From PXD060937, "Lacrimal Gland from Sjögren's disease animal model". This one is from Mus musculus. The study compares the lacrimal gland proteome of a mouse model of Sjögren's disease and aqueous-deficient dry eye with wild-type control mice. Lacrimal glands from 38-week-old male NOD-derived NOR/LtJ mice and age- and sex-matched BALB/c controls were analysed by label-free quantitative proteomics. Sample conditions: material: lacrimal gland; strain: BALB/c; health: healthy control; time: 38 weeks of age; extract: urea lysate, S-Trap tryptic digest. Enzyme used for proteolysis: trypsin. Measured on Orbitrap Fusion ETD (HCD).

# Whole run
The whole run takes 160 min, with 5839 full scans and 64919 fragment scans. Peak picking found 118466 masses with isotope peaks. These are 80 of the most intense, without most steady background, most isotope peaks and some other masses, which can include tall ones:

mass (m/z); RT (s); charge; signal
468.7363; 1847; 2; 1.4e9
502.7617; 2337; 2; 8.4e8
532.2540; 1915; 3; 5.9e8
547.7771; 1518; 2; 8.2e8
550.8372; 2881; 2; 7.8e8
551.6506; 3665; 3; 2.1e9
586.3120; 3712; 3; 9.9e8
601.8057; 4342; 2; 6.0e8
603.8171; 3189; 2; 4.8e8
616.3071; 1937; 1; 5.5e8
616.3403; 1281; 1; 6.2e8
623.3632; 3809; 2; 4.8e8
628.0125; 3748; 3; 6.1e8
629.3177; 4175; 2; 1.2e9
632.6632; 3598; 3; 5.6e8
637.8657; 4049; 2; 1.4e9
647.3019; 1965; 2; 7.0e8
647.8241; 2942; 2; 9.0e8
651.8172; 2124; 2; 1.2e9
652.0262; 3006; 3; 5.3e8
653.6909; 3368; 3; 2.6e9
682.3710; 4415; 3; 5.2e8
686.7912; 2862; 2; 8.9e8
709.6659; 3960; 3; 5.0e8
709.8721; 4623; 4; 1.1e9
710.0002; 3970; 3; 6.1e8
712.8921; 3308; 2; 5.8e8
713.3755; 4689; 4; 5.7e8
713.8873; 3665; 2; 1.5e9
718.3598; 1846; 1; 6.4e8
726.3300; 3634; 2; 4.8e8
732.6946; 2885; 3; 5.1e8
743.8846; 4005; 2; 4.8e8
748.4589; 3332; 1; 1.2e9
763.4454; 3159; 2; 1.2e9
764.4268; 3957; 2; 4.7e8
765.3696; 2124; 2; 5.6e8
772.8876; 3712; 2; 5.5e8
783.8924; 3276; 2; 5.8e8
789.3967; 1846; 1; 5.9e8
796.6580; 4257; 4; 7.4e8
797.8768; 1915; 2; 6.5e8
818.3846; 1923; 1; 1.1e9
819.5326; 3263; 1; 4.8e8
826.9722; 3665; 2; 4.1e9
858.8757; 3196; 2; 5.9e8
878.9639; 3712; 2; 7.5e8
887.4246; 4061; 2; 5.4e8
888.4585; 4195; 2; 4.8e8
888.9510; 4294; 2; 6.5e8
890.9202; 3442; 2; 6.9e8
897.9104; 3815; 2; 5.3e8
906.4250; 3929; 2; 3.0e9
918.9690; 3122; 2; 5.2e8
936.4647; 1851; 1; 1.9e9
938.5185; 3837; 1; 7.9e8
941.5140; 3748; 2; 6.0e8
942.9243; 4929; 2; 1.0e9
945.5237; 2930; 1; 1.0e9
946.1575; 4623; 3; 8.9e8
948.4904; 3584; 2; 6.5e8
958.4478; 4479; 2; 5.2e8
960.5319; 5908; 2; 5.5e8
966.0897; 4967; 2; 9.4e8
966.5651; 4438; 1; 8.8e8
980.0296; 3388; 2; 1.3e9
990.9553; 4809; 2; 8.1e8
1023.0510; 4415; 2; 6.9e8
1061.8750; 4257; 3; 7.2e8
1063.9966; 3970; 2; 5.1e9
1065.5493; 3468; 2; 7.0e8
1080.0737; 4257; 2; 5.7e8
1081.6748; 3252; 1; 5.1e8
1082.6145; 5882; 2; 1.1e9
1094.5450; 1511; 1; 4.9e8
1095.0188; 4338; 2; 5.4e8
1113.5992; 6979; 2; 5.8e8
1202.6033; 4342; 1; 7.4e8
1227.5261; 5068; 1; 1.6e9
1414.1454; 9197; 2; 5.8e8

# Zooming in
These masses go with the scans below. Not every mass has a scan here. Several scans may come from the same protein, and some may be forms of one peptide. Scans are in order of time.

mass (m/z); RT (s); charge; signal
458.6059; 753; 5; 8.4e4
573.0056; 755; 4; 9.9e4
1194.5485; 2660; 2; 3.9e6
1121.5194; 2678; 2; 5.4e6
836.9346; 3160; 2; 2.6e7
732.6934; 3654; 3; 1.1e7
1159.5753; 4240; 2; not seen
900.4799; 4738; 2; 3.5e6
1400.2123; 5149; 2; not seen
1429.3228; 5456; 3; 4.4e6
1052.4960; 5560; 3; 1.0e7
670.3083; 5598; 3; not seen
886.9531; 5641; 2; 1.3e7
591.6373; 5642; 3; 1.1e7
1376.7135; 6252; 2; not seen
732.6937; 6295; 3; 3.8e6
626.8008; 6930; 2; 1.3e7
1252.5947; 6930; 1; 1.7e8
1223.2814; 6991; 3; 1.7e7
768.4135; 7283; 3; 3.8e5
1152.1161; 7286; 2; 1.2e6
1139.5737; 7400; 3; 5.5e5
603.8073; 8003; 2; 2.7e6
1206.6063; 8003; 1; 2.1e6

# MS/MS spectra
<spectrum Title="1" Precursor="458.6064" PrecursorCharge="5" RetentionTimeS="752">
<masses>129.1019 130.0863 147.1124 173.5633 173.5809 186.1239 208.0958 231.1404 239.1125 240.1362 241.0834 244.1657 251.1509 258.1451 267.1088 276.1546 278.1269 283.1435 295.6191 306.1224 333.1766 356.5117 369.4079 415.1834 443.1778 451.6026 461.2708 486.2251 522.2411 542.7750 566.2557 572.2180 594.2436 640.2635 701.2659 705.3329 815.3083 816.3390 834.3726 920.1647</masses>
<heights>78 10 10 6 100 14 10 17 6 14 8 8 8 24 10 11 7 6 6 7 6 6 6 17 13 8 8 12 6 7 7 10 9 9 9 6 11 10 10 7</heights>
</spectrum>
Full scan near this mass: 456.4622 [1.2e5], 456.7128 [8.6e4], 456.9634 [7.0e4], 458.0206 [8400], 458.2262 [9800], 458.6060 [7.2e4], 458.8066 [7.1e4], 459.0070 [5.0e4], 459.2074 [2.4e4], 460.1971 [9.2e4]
Top candidate: EGHHEEGGKEDLHEEDGKEK
Reliability: probable
Protein: High mobility group nucleosome-binding domain-containing protein 5 (Hmgn5, Q9JL35)
Identified fragments: y1 (147.1124), y2 (276.1546), y4 (461.2708), y4++ (231.1404), y6 (705.3329), y7 (834.3726), y8++ (486.2251), b5++ (295.6191), y1-H2O (129.1019), y1-NH3 (130.0863), y2-H2O (258.1451), b3-H2O (306.1224), b4-H2O (443.1778), b5-H2O (572.2180), b6-H2O (701.2659), b8-H2O (815.3083), b11-H2O++ (594.2436)

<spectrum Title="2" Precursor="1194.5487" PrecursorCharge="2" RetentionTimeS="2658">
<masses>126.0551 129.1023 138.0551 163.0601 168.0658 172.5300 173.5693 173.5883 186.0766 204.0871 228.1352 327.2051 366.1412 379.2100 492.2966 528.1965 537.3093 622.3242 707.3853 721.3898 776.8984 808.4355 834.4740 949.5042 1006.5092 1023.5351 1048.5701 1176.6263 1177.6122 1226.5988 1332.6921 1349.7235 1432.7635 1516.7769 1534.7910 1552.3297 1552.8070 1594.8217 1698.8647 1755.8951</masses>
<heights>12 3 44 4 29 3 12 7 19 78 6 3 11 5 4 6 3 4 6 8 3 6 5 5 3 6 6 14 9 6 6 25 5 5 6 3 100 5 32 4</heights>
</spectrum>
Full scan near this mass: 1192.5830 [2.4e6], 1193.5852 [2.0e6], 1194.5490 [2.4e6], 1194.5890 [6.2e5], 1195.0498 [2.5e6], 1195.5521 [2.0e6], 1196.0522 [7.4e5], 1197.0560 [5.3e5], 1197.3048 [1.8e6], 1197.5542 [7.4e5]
Top candidate: GVAVTN(+1038.38)TSQLGFR
Reliability: probable
Protein: P2X purinoceptor 4 (P2rx4, Q9JJX6)
Identified fragments: y3 (379.2100), y4 (492.2966), y6 (707.3853), y7 (808.4355), y9 (1023.5351), b3 (228.1352), b4 (327.2051), y9-NH3 (1006.5092), a2 (129.1023), ox HexNAc fragment (138.0551), ox HexNAc-2H2O (168.0658), ox HexNAc-H2O (186.0766), ox HexNAc (204.0871), ox HexHexNAc (366.1412), ox Hex2HexNAc (528.1965), Y1++ (776.8984), Y0 (1349.7235), Y1 (1552.8070), Y1+Fuc (1698.8647), Y2 (1755.8951)

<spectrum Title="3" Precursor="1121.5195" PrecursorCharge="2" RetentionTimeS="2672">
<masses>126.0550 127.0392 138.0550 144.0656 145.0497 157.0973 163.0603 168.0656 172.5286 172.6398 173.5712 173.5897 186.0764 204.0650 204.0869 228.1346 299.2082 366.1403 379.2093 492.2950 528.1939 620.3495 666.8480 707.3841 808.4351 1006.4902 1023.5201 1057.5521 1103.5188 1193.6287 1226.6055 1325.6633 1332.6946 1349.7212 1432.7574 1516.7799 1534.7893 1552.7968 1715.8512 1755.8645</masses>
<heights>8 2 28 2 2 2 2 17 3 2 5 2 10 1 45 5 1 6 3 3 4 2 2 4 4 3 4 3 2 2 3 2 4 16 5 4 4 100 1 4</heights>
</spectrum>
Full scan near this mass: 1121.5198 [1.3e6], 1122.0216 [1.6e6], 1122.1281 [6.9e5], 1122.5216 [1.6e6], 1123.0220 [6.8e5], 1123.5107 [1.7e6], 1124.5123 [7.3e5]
Top candidate: GVAVTN(+892.32)TSQLGFR
Reliability: probable
Protein: P2X purinoceptor 4 (P2rx4, Q9JJX6)
Identified fragments: y3 (379.2093), y4 (492.2950), y5 (620.3495), y6 (707.3841), y7 (808.4351), y9 (1023.5201), y11 (1193.6287), b2 (157.0973), b3 (228.1346), y9-NH3 (1006.4902), ox HexNAc fragment (138.0550), ox HexNAc fragment (144.0656), ox HexNAc-2H2O (168.0656), ox HexNAc-H2O (186.0764), ox HexNAc (204.0869), ox HexHexNAc (366.1403), ox Hex2HexNAc (528.1939), Y0 (1349.7212), Y1 (1552.7968), Y2 (1755.8645)

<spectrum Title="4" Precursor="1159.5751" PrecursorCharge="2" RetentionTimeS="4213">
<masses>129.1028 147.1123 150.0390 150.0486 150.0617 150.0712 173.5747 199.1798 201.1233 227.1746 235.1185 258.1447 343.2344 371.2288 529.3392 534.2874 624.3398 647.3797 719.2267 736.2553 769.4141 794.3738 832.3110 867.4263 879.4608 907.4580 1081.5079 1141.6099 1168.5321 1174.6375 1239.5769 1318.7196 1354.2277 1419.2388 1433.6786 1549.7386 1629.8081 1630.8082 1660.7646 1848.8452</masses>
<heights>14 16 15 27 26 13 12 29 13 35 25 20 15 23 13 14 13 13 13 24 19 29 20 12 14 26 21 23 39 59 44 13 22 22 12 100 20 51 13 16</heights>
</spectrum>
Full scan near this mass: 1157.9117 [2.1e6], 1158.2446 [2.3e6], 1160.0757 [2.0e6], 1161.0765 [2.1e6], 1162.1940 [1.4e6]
Top candidate: TVGIVGNQPNVASGC(+45.99)LDINSSVK
Reliability: confident
Protein: Propionyl-CoA carboxylase beta chain, mitochondrial (Pccb, Q99MN9)
Identified fragments: y1 (147.1123), y5 (534.2874), y6 (647.3797), y10 (1081.5079), y11 (1168.5321), y12 (1239.5769), y15 (1549.7386), y18 (1848.8452), b2 (201.1233), b3 (258.1447), b4 (371.2288), b8 (769.4141), y1-H2O (129.1028), y16-NH3 (1660.7646), b7-NH3 (624.3398), a4 (343.2344)

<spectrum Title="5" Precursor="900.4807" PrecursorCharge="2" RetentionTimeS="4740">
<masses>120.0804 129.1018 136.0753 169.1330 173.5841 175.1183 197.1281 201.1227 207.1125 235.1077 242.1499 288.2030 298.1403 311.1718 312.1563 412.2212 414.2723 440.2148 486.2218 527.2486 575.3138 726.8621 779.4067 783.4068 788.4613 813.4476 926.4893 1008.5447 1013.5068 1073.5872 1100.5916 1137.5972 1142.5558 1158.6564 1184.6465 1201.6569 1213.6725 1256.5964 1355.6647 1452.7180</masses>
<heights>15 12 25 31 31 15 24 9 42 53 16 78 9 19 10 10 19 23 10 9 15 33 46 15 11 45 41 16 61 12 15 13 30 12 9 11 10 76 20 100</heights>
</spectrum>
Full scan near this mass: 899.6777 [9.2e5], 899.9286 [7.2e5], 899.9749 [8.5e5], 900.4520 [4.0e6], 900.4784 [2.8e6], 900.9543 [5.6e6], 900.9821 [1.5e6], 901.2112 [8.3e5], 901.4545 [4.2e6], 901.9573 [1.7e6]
Top candidate: EDIQIQFLPDNINIK
Reliability: probable
Protein: NudC domain-containing protein 1 (Nudcd1, Q6PIP5)
Identified fragments: y7 (813.4476), y9 (1073.5872), y10 (1201.6569), b4 (486.2218), y1-H2O (129.1018), y10-NH3 (1184.6465), immonium F (120.0804)
Further peaks fit a co-eluting peptide: AYLPVNESFGFTADLR/2 at m/z 900.45, with y1 (175.1183), b2 (235.1077), y2 (288.2030), y5 (575.3138), y7 (779.4067), y9 (1013.5068), y11 (1256.5964), y12 (1355.6647), y13 (1452.7180)

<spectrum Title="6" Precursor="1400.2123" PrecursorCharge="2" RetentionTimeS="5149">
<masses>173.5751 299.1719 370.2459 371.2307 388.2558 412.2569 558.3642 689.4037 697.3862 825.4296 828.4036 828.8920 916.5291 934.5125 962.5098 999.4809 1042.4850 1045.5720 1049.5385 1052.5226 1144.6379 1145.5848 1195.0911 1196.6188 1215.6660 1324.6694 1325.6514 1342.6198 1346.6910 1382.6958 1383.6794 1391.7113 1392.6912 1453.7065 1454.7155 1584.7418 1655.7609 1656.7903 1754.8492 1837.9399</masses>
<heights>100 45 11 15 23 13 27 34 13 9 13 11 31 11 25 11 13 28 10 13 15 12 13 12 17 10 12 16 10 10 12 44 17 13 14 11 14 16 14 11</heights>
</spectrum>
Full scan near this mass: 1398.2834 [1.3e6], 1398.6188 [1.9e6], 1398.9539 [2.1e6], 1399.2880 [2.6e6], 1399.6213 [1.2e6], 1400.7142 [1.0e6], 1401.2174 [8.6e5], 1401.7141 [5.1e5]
Top candidate: LGQIVADAGHSFQEMAVEGGIMGIQIK
Reliability: confident
Protein: P2X purinoceptor 4 (P2rx4, Q9JJX6)
Identified fragments: y3 (388.2558), y5 (558.3642), y6 (689.4037), y9 (916.5291), y10 (1045.5720), y11 (1144.6379), y12 (1215.6660), y13 (1346.6910), y17 (1837.9399), b3 (299.1719), b4 (412.2569), b7 (697.3862), b10 (962.5098), b11 (1049.5385), b12 (1196.6188), b13 (1324.6694), b14 (1453.7065), b15 (1584.7418), b16 (1655.7609), b16++ (828.4036), b17 (1754.8492), b20++ (999.4809), y3-H2O (370.2459), y3-NH3 (371.2307), a10 (934.5125), prec-NH3++ (1391.7113), b14 iso1 (1454.7155)

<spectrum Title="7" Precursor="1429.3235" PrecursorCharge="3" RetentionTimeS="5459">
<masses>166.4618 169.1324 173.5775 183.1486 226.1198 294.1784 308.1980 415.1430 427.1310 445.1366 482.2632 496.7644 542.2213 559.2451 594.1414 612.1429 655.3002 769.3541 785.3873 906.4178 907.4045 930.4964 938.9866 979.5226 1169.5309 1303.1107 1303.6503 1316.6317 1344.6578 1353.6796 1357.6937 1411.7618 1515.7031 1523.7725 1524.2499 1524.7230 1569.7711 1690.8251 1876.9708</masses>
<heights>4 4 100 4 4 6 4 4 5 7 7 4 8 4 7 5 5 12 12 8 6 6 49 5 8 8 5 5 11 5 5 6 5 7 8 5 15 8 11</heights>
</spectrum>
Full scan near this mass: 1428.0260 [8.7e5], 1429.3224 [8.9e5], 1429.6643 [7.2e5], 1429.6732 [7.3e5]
Top candidate: EMDSC(+45.99)PVVGEFPSQNDINLSEAPPLPQPEVIHNMTEFK picked at isotope +1
Reliability: possible
Protein: Insulin-degrading enzyme (Ide, Q9JHR7), if the peptide is right
Identified fragments: y2 (294.1784), y5 (655.3002), y6 (769.3541), y7 (906.4178), y11 (1344.6578), y13 (1569.7711), y13++ (785.3873), y16 (1876.9708), y16++ (938.9866), b5 (612.1429), b4-H2O (445.1366), b5-H2O (594.1414), internal PPL (308.1980), internal PVVGE (482.2632), internal PSQND (542.2213)

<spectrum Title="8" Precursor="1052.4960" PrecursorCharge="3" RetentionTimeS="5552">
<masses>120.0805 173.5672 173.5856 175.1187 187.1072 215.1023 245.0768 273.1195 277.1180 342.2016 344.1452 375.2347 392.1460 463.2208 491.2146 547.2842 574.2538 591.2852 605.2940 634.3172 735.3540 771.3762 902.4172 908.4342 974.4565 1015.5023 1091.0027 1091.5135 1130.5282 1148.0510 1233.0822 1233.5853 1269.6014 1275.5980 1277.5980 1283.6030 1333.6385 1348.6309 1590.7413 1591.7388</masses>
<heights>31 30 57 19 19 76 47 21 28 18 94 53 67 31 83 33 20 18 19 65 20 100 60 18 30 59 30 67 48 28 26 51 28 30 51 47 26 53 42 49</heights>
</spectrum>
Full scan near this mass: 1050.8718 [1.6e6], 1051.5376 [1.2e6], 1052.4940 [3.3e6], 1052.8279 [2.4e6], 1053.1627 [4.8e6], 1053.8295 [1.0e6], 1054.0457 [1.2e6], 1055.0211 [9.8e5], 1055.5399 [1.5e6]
Top candidate: VDEFVTGNLSFDQINQAFDLMHSGDSIR
Reliability: confident
Protein: Alcohol dehydrogenase class-3 (Adh5, P28474)
Identified fragments: y1 (175.1187), y3 (375.2347), y5 (547.2842), y6 (634.3172), y7 (771.3762), y8 (902.4172), y9 (1015.5023), y10 (1130.5282), y11 (1277.5980), y12 (1348.6309), y14 (1590.7413), y19++ (1091.0027), y22++ (1233.0822), y23++ (1283.6030), b2 (215.1023), b3 (344.1452), b4 (491.2146), a2 (187.1072), a4 (463.2208), internal DE (245.0768), internal TGN (273.1195), internal EF (277.1180), internal DEF (392.1460), immonium F (120.0805), y19++ iso1 (1091.5135), y22++ iso1 (1233.5853), y14 iso1 (1591.7388)

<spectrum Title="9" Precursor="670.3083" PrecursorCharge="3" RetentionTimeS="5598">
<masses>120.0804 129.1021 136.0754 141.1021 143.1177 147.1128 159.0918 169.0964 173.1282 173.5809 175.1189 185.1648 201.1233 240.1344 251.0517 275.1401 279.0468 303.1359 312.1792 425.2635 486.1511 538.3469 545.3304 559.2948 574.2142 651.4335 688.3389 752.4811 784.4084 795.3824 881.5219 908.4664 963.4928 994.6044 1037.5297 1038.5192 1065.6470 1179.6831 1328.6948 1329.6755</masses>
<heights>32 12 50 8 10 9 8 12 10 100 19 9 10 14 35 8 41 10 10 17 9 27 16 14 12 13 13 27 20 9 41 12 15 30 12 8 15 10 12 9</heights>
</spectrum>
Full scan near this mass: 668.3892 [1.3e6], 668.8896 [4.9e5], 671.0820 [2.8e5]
Top candidate: C(+45.99)EYPAAC(+45.99)NALETLLIHR
Reliability: confident
Protein: Delta-1-pyrroline-5-carboxylate synthase (Aldh18a1, Q9Z110)
Identified fragments: y1 (175.1189), y2 (312.1792), y3 (425.2635), y4 (538.3469), y5 (651.4335), y6 (752.4811), y7 (881.5219), y8 (994.6044), y9 (1065.6470), y10 (1179.6831), y11 (1328.6948), y14++ (784.4084), b2 (279.0468), a2 (251.0517), internal PA-CO (141.1021), internal PA (169.0964), internal PAA (240.1344), internal PAAC(+45.99)NA (574.2142), immonium Y (136.0754)

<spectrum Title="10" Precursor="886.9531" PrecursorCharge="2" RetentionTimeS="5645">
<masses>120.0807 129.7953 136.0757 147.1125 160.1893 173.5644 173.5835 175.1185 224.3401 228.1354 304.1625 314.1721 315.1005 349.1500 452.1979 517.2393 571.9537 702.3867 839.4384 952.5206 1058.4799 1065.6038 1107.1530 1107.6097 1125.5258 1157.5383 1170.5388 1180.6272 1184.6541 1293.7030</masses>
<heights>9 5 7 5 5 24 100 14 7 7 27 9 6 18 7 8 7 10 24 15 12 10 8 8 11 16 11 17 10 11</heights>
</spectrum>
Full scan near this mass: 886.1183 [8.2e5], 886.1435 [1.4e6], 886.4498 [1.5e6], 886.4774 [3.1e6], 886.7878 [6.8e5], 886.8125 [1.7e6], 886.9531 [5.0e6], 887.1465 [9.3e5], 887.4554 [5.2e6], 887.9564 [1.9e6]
Top candidate: AYNMLDIIHAVIDER
Reliability: confident
Protein: Propionyl-CoA carboxylase beta chain, mitochondrial (Pccb, Q99MN9)
Identified fragments: y1 (175.1185), y2 (304.1625), y6 (702.3867), y7 (839.4384), y8 (952.5206), y9 (1065.6038), y10 (1180.6272), y11 (1293.7030), b3 (349.1500), b10-NH3 (1125.5258), immonium Y (136.0757)

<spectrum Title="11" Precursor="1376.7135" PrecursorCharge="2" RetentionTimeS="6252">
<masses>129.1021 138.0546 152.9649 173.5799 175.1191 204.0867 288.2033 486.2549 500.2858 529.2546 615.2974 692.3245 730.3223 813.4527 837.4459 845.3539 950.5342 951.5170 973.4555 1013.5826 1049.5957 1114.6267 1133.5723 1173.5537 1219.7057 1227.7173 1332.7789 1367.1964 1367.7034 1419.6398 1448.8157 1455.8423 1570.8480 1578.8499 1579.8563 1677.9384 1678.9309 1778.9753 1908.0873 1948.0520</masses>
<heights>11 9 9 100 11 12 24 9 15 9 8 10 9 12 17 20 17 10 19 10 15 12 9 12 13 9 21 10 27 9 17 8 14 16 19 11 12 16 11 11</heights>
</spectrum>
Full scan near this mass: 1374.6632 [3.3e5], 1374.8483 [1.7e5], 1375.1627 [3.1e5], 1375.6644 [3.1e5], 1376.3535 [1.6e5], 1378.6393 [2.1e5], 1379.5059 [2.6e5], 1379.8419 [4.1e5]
Top candidate: ALQTDYITYIDDLLTSINAKPDLR
Reliability: probable
Protein: Flavin-containing monooxygenase 1 (Fmo1, P50285)
Identified fragments: y1 (175.1191), y2 (288.2033), y4 (500.2858), y7 (813.4527), y9 (1013.5826), y10 (1114.6267), y11 (1227.7173), y13 (1455.8423), y14 (1570.8480), y17 (1948.0520), b5 (529.2546), b6 (692.3245), prec-H2O++ (1367.7034)
Further peaks fit a co-eluting peptide: IKEDEDDKTVMDLAVVLFETATLR/2 at m/z 1376.21, with b4 (486.2549), b5 (615.2974), y7 (837.4459), b7 (845.3539), y8 (950.5342), b8 (973.4555), y9 (1049.5957), y11 (1219.7057), b12 (1419.6398), y15 (1677.9384), y16 (1778.9753)

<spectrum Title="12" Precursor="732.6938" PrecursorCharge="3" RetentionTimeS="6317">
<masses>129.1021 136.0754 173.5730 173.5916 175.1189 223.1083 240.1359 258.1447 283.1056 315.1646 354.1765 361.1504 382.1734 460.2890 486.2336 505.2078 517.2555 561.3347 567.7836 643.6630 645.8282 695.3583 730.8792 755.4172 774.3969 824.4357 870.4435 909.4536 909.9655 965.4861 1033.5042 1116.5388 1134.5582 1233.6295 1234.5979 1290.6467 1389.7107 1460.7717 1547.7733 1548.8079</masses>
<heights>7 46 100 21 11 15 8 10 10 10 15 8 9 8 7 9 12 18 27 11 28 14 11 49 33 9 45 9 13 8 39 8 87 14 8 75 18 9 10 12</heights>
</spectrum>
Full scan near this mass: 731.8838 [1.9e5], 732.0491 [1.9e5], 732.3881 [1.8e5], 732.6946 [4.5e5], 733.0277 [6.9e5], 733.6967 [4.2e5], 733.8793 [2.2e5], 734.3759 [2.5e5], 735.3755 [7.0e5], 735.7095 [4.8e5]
Top candidate: ETFSPGQKPGNSGISMM(+15.99)QKR
Reliability: unlikely
Close rivals: FKVDSSGEIVELAKGGC(+45.99)PWK - unlikely
Identified fragments for the leading candidate: y1 (175.1189), y7 (909.4536), y17++ (909.9655)

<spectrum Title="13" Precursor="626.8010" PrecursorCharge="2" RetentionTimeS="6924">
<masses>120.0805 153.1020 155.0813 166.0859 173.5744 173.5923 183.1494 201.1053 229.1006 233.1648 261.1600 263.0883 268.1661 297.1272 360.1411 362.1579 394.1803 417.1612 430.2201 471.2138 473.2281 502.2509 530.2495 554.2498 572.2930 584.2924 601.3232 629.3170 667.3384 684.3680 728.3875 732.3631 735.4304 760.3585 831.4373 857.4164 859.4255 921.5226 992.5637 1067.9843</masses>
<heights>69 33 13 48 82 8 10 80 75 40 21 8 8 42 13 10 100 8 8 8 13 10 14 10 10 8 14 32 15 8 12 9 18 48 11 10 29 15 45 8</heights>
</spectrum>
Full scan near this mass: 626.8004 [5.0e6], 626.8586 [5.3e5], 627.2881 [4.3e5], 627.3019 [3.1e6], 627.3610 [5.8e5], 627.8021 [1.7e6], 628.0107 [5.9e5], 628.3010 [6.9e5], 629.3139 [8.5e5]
Top candidate: GPLC(+45.99)LVMVPMF
Reliability: confident
Protein: Lacrein (Gm1553, Q66VB7)
Identified fragments: y1 (166.0859), y2 (297.1272), y3 (394.1803), b2 (155.0813), b3 (268.1661), b4 (417.1612), b5 (530.2495), b6 (629.3170), b7 (760.3585), b8 (859.4255), a5 (502.2509), a6 (601.3232), a7 (732.3631), internal PM-CO (201.1053), internal PM (229.1006), internal LC(+45.99) (263.0883), internal PLC(+45.99) (360.1411), internal C(+45.99)LV (362.1579), internal PLC(+45.99)L (473.2281), internal PLC(+45.99)LV (572.2930), immonium F (120.0805)

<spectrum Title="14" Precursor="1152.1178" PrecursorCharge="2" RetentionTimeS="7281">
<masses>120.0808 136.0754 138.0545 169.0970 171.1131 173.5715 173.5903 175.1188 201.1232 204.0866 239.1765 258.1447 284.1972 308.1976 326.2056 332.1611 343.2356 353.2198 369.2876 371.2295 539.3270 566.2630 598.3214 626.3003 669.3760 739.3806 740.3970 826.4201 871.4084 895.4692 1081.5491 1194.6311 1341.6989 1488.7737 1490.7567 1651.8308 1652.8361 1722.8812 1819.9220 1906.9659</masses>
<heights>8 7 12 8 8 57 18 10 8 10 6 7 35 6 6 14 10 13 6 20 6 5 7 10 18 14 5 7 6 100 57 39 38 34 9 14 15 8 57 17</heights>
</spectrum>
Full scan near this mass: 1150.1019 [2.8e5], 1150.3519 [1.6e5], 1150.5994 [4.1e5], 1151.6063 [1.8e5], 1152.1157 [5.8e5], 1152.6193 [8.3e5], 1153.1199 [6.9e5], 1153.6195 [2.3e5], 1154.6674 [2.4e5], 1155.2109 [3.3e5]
Top candidate: LGIISPAYFFLWPEAFLYR
Reliability: confident
Protein: Derlin-1 (Derl1, Q99J56)
Identified fragments: y1 (175.1188), y5 (669.3760), y7 (895.4692), y8 (1081.5491), y9 (1194.6311), y10 (1341.6989), y11 (1488.7737), y12 (1651.8308), y12++ (826.4201), y13 (1722.8812), y14 (1819.9220), y15 (1906.9659), b2 (171.1131), b3 (284.1972), internal PA (169.0970), internal IS (201.1232), internal PAY (332.1611), internal GIIS (371.2295), internal PAYFF (626.3003), internal PAYFFL (739.3806), immonium F (120.0808), immonium Y (136.0754), y12 iso1 (1652.8361)

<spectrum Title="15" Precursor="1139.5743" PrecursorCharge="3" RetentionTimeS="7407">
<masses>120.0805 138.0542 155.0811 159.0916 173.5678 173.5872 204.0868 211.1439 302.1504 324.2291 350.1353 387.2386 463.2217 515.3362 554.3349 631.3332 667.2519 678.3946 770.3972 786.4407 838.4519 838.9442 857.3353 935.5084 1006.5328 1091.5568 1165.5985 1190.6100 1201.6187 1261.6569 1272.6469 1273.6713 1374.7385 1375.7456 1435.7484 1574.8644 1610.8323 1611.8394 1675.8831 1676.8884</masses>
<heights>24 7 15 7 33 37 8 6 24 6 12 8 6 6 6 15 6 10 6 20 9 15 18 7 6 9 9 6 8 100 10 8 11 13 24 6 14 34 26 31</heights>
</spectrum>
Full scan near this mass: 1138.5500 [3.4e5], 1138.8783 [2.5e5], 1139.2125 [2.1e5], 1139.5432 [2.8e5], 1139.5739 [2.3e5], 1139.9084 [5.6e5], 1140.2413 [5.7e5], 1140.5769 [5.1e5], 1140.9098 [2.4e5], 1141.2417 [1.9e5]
Top candidate: FC(+45.99)DAFNIPLITFVDVPGFLPGTAQEYGGIIR
Reliability: probable
Protein: Propionyl-CoA carboxylase beta chain, mitochondrial (Pccb, Q99MN9)
Identified fragments: y5 (515.3362), y6 (678.3946), y8 (935.5084), y9 (1006.5328), y12 (1261.6569), y12++ (631.3332), y13 (1374.7385), y16 (1675.8831), y16++ (838.4519), b7 (857.3353), internal PGF (302.1504), internal IPL (324.2291), internal EYG (350.1353), internal TFVD (463.2217), immonium F (120.0805), y13 iso1 (1375.7456), y16 iso1 (1676.8884)

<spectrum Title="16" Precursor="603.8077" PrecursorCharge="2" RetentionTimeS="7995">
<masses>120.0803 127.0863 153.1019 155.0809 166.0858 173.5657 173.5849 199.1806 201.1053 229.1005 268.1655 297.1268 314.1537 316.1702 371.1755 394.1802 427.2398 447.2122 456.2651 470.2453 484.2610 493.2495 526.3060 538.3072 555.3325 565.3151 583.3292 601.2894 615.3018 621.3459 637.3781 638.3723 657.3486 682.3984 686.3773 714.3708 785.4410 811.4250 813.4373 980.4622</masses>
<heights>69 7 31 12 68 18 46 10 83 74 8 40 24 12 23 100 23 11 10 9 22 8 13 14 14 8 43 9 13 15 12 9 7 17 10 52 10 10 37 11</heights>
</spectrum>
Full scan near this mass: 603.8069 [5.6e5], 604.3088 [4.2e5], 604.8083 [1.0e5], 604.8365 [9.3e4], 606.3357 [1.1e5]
Against scan 13, this peptide measures about 45.99 Da lighter. Shared peaks include scan 13's b2, b3, y1, y2 and y3. Shifted by that mass: that scan's b4 to 371.1755, b5 to 484.2610, b6 to 583.3292, b7 to 714.3708, b8 to 813.4373.
Top candidate: GPLCLVMVPMF
Reliability: confident
Protein: Lacrein (Gm1553, Q66VB7)
Identified fragments: y1 (166.0858), y2 (297.1268), y3 (394.1802), y4 (493.2495), b2 (155.0809), b3 (268.1655), b4 (371.1755), b5 (484.2610), b6 (583.3292), b7 (714.3708), b8 (813.4373), b6-H2O (565.3151), a2 (127.0863), a5 (456.2651), a6 (555.3325), a7 (686.3773), a8 (785.4410), internal PM-CO (201.1053), internal PM (229.1005), internal PLC (314.1537), internal CLV (316.1702), internal PLCL (427.2398), internal CLVM (447.2122), internal PLCLV (526.3060), internal PLCLVM (657.3486), immonium F (120.0803)

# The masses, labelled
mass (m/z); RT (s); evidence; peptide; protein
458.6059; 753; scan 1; EGHHEEGGKEDLHEEDGKEK; Hmgn5
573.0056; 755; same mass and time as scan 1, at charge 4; EGHHEEGGKEDLHEEDGKEK; Hmgn5
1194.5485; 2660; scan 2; GVAVTN(+1038.38)TSQLGFR; P2rx4
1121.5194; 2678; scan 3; GVAVTN(+892.32)TSQLGFR; P2rx4
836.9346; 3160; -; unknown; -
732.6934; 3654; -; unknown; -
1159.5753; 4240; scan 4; TVGIVGNQPNVASGC(+45.99)LDINSSVK; Pccb
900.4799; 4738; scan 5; EDIQIQFLPDNINIK; Nudcd1
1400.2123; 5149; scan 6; LGQIVADAGHSFQEMAVEGGIMGIQIK; P2rx4
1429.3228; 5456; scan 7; EMDSC(+45.99)PVVGEFPSQNDINLSEAPPLPQPEVIHNMTEFK picked at isotope +1 (uncertain); Ide, if the peptide is right
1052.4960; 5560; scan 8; VDEFVTGNLSFDQINQAFDLMHSGDSIR; Adh5
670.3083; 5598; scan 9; C(+45.99)EYPAAC(+45.99)NALETLLIHR; Aldh18a1
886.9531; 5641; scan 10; AYNMLDIIHAVIDER; Pccb
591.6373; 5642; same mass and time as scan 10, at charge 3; AYNMLDIIHAVIDER; Pccb
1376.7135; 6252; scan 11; ALQTDYITYIDDLLTSINAKPDLR; Fmo1
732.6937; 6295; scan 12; ETFSPGQKPGNSGISMM(+15.99)QKR (only a guess); -
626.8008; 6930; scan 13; GPLC(+45.99)LVMVPMF; Lacrein (Q66VB7)
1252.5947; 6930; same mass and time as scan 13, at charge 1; GPLC(+45.99)LVMVPMF; Lacrein (Q66VB7)
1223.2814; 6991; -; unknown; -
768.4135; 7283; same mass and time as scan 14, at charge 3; LGIISPAYFFLWPEAFLYR; Derl1
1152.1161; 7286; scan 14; LGIISPAYFFLWPEAFLYR; Derl1
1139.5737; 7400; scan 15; FC(+45.99)DAFNIPLITFVDVPGFLPGTAQEYGGIIR; Pccb
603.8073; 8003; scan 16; GPLCLVMVPMF; Lacrein (Q66VB7)
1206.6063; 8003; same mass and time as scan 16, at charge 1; GPLCLVMVPMF; Lacrein (Q66VB7)

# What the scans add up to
- Scans 2, 3 and 6: 2 peptides of P2X purinoceptor 4 (P2rx4, Q9JJX6). These scans cover residues 70-82 and 232-258 of its 388 residues.
- Scans 4, 10 and 15: 3 peptides of Propionyl-CoA carboxylase beta chain, mitochondrial (Pccb, Q99MN9). These scans cover residues 315-329, 353-375 and 382-412 of its 541 residues.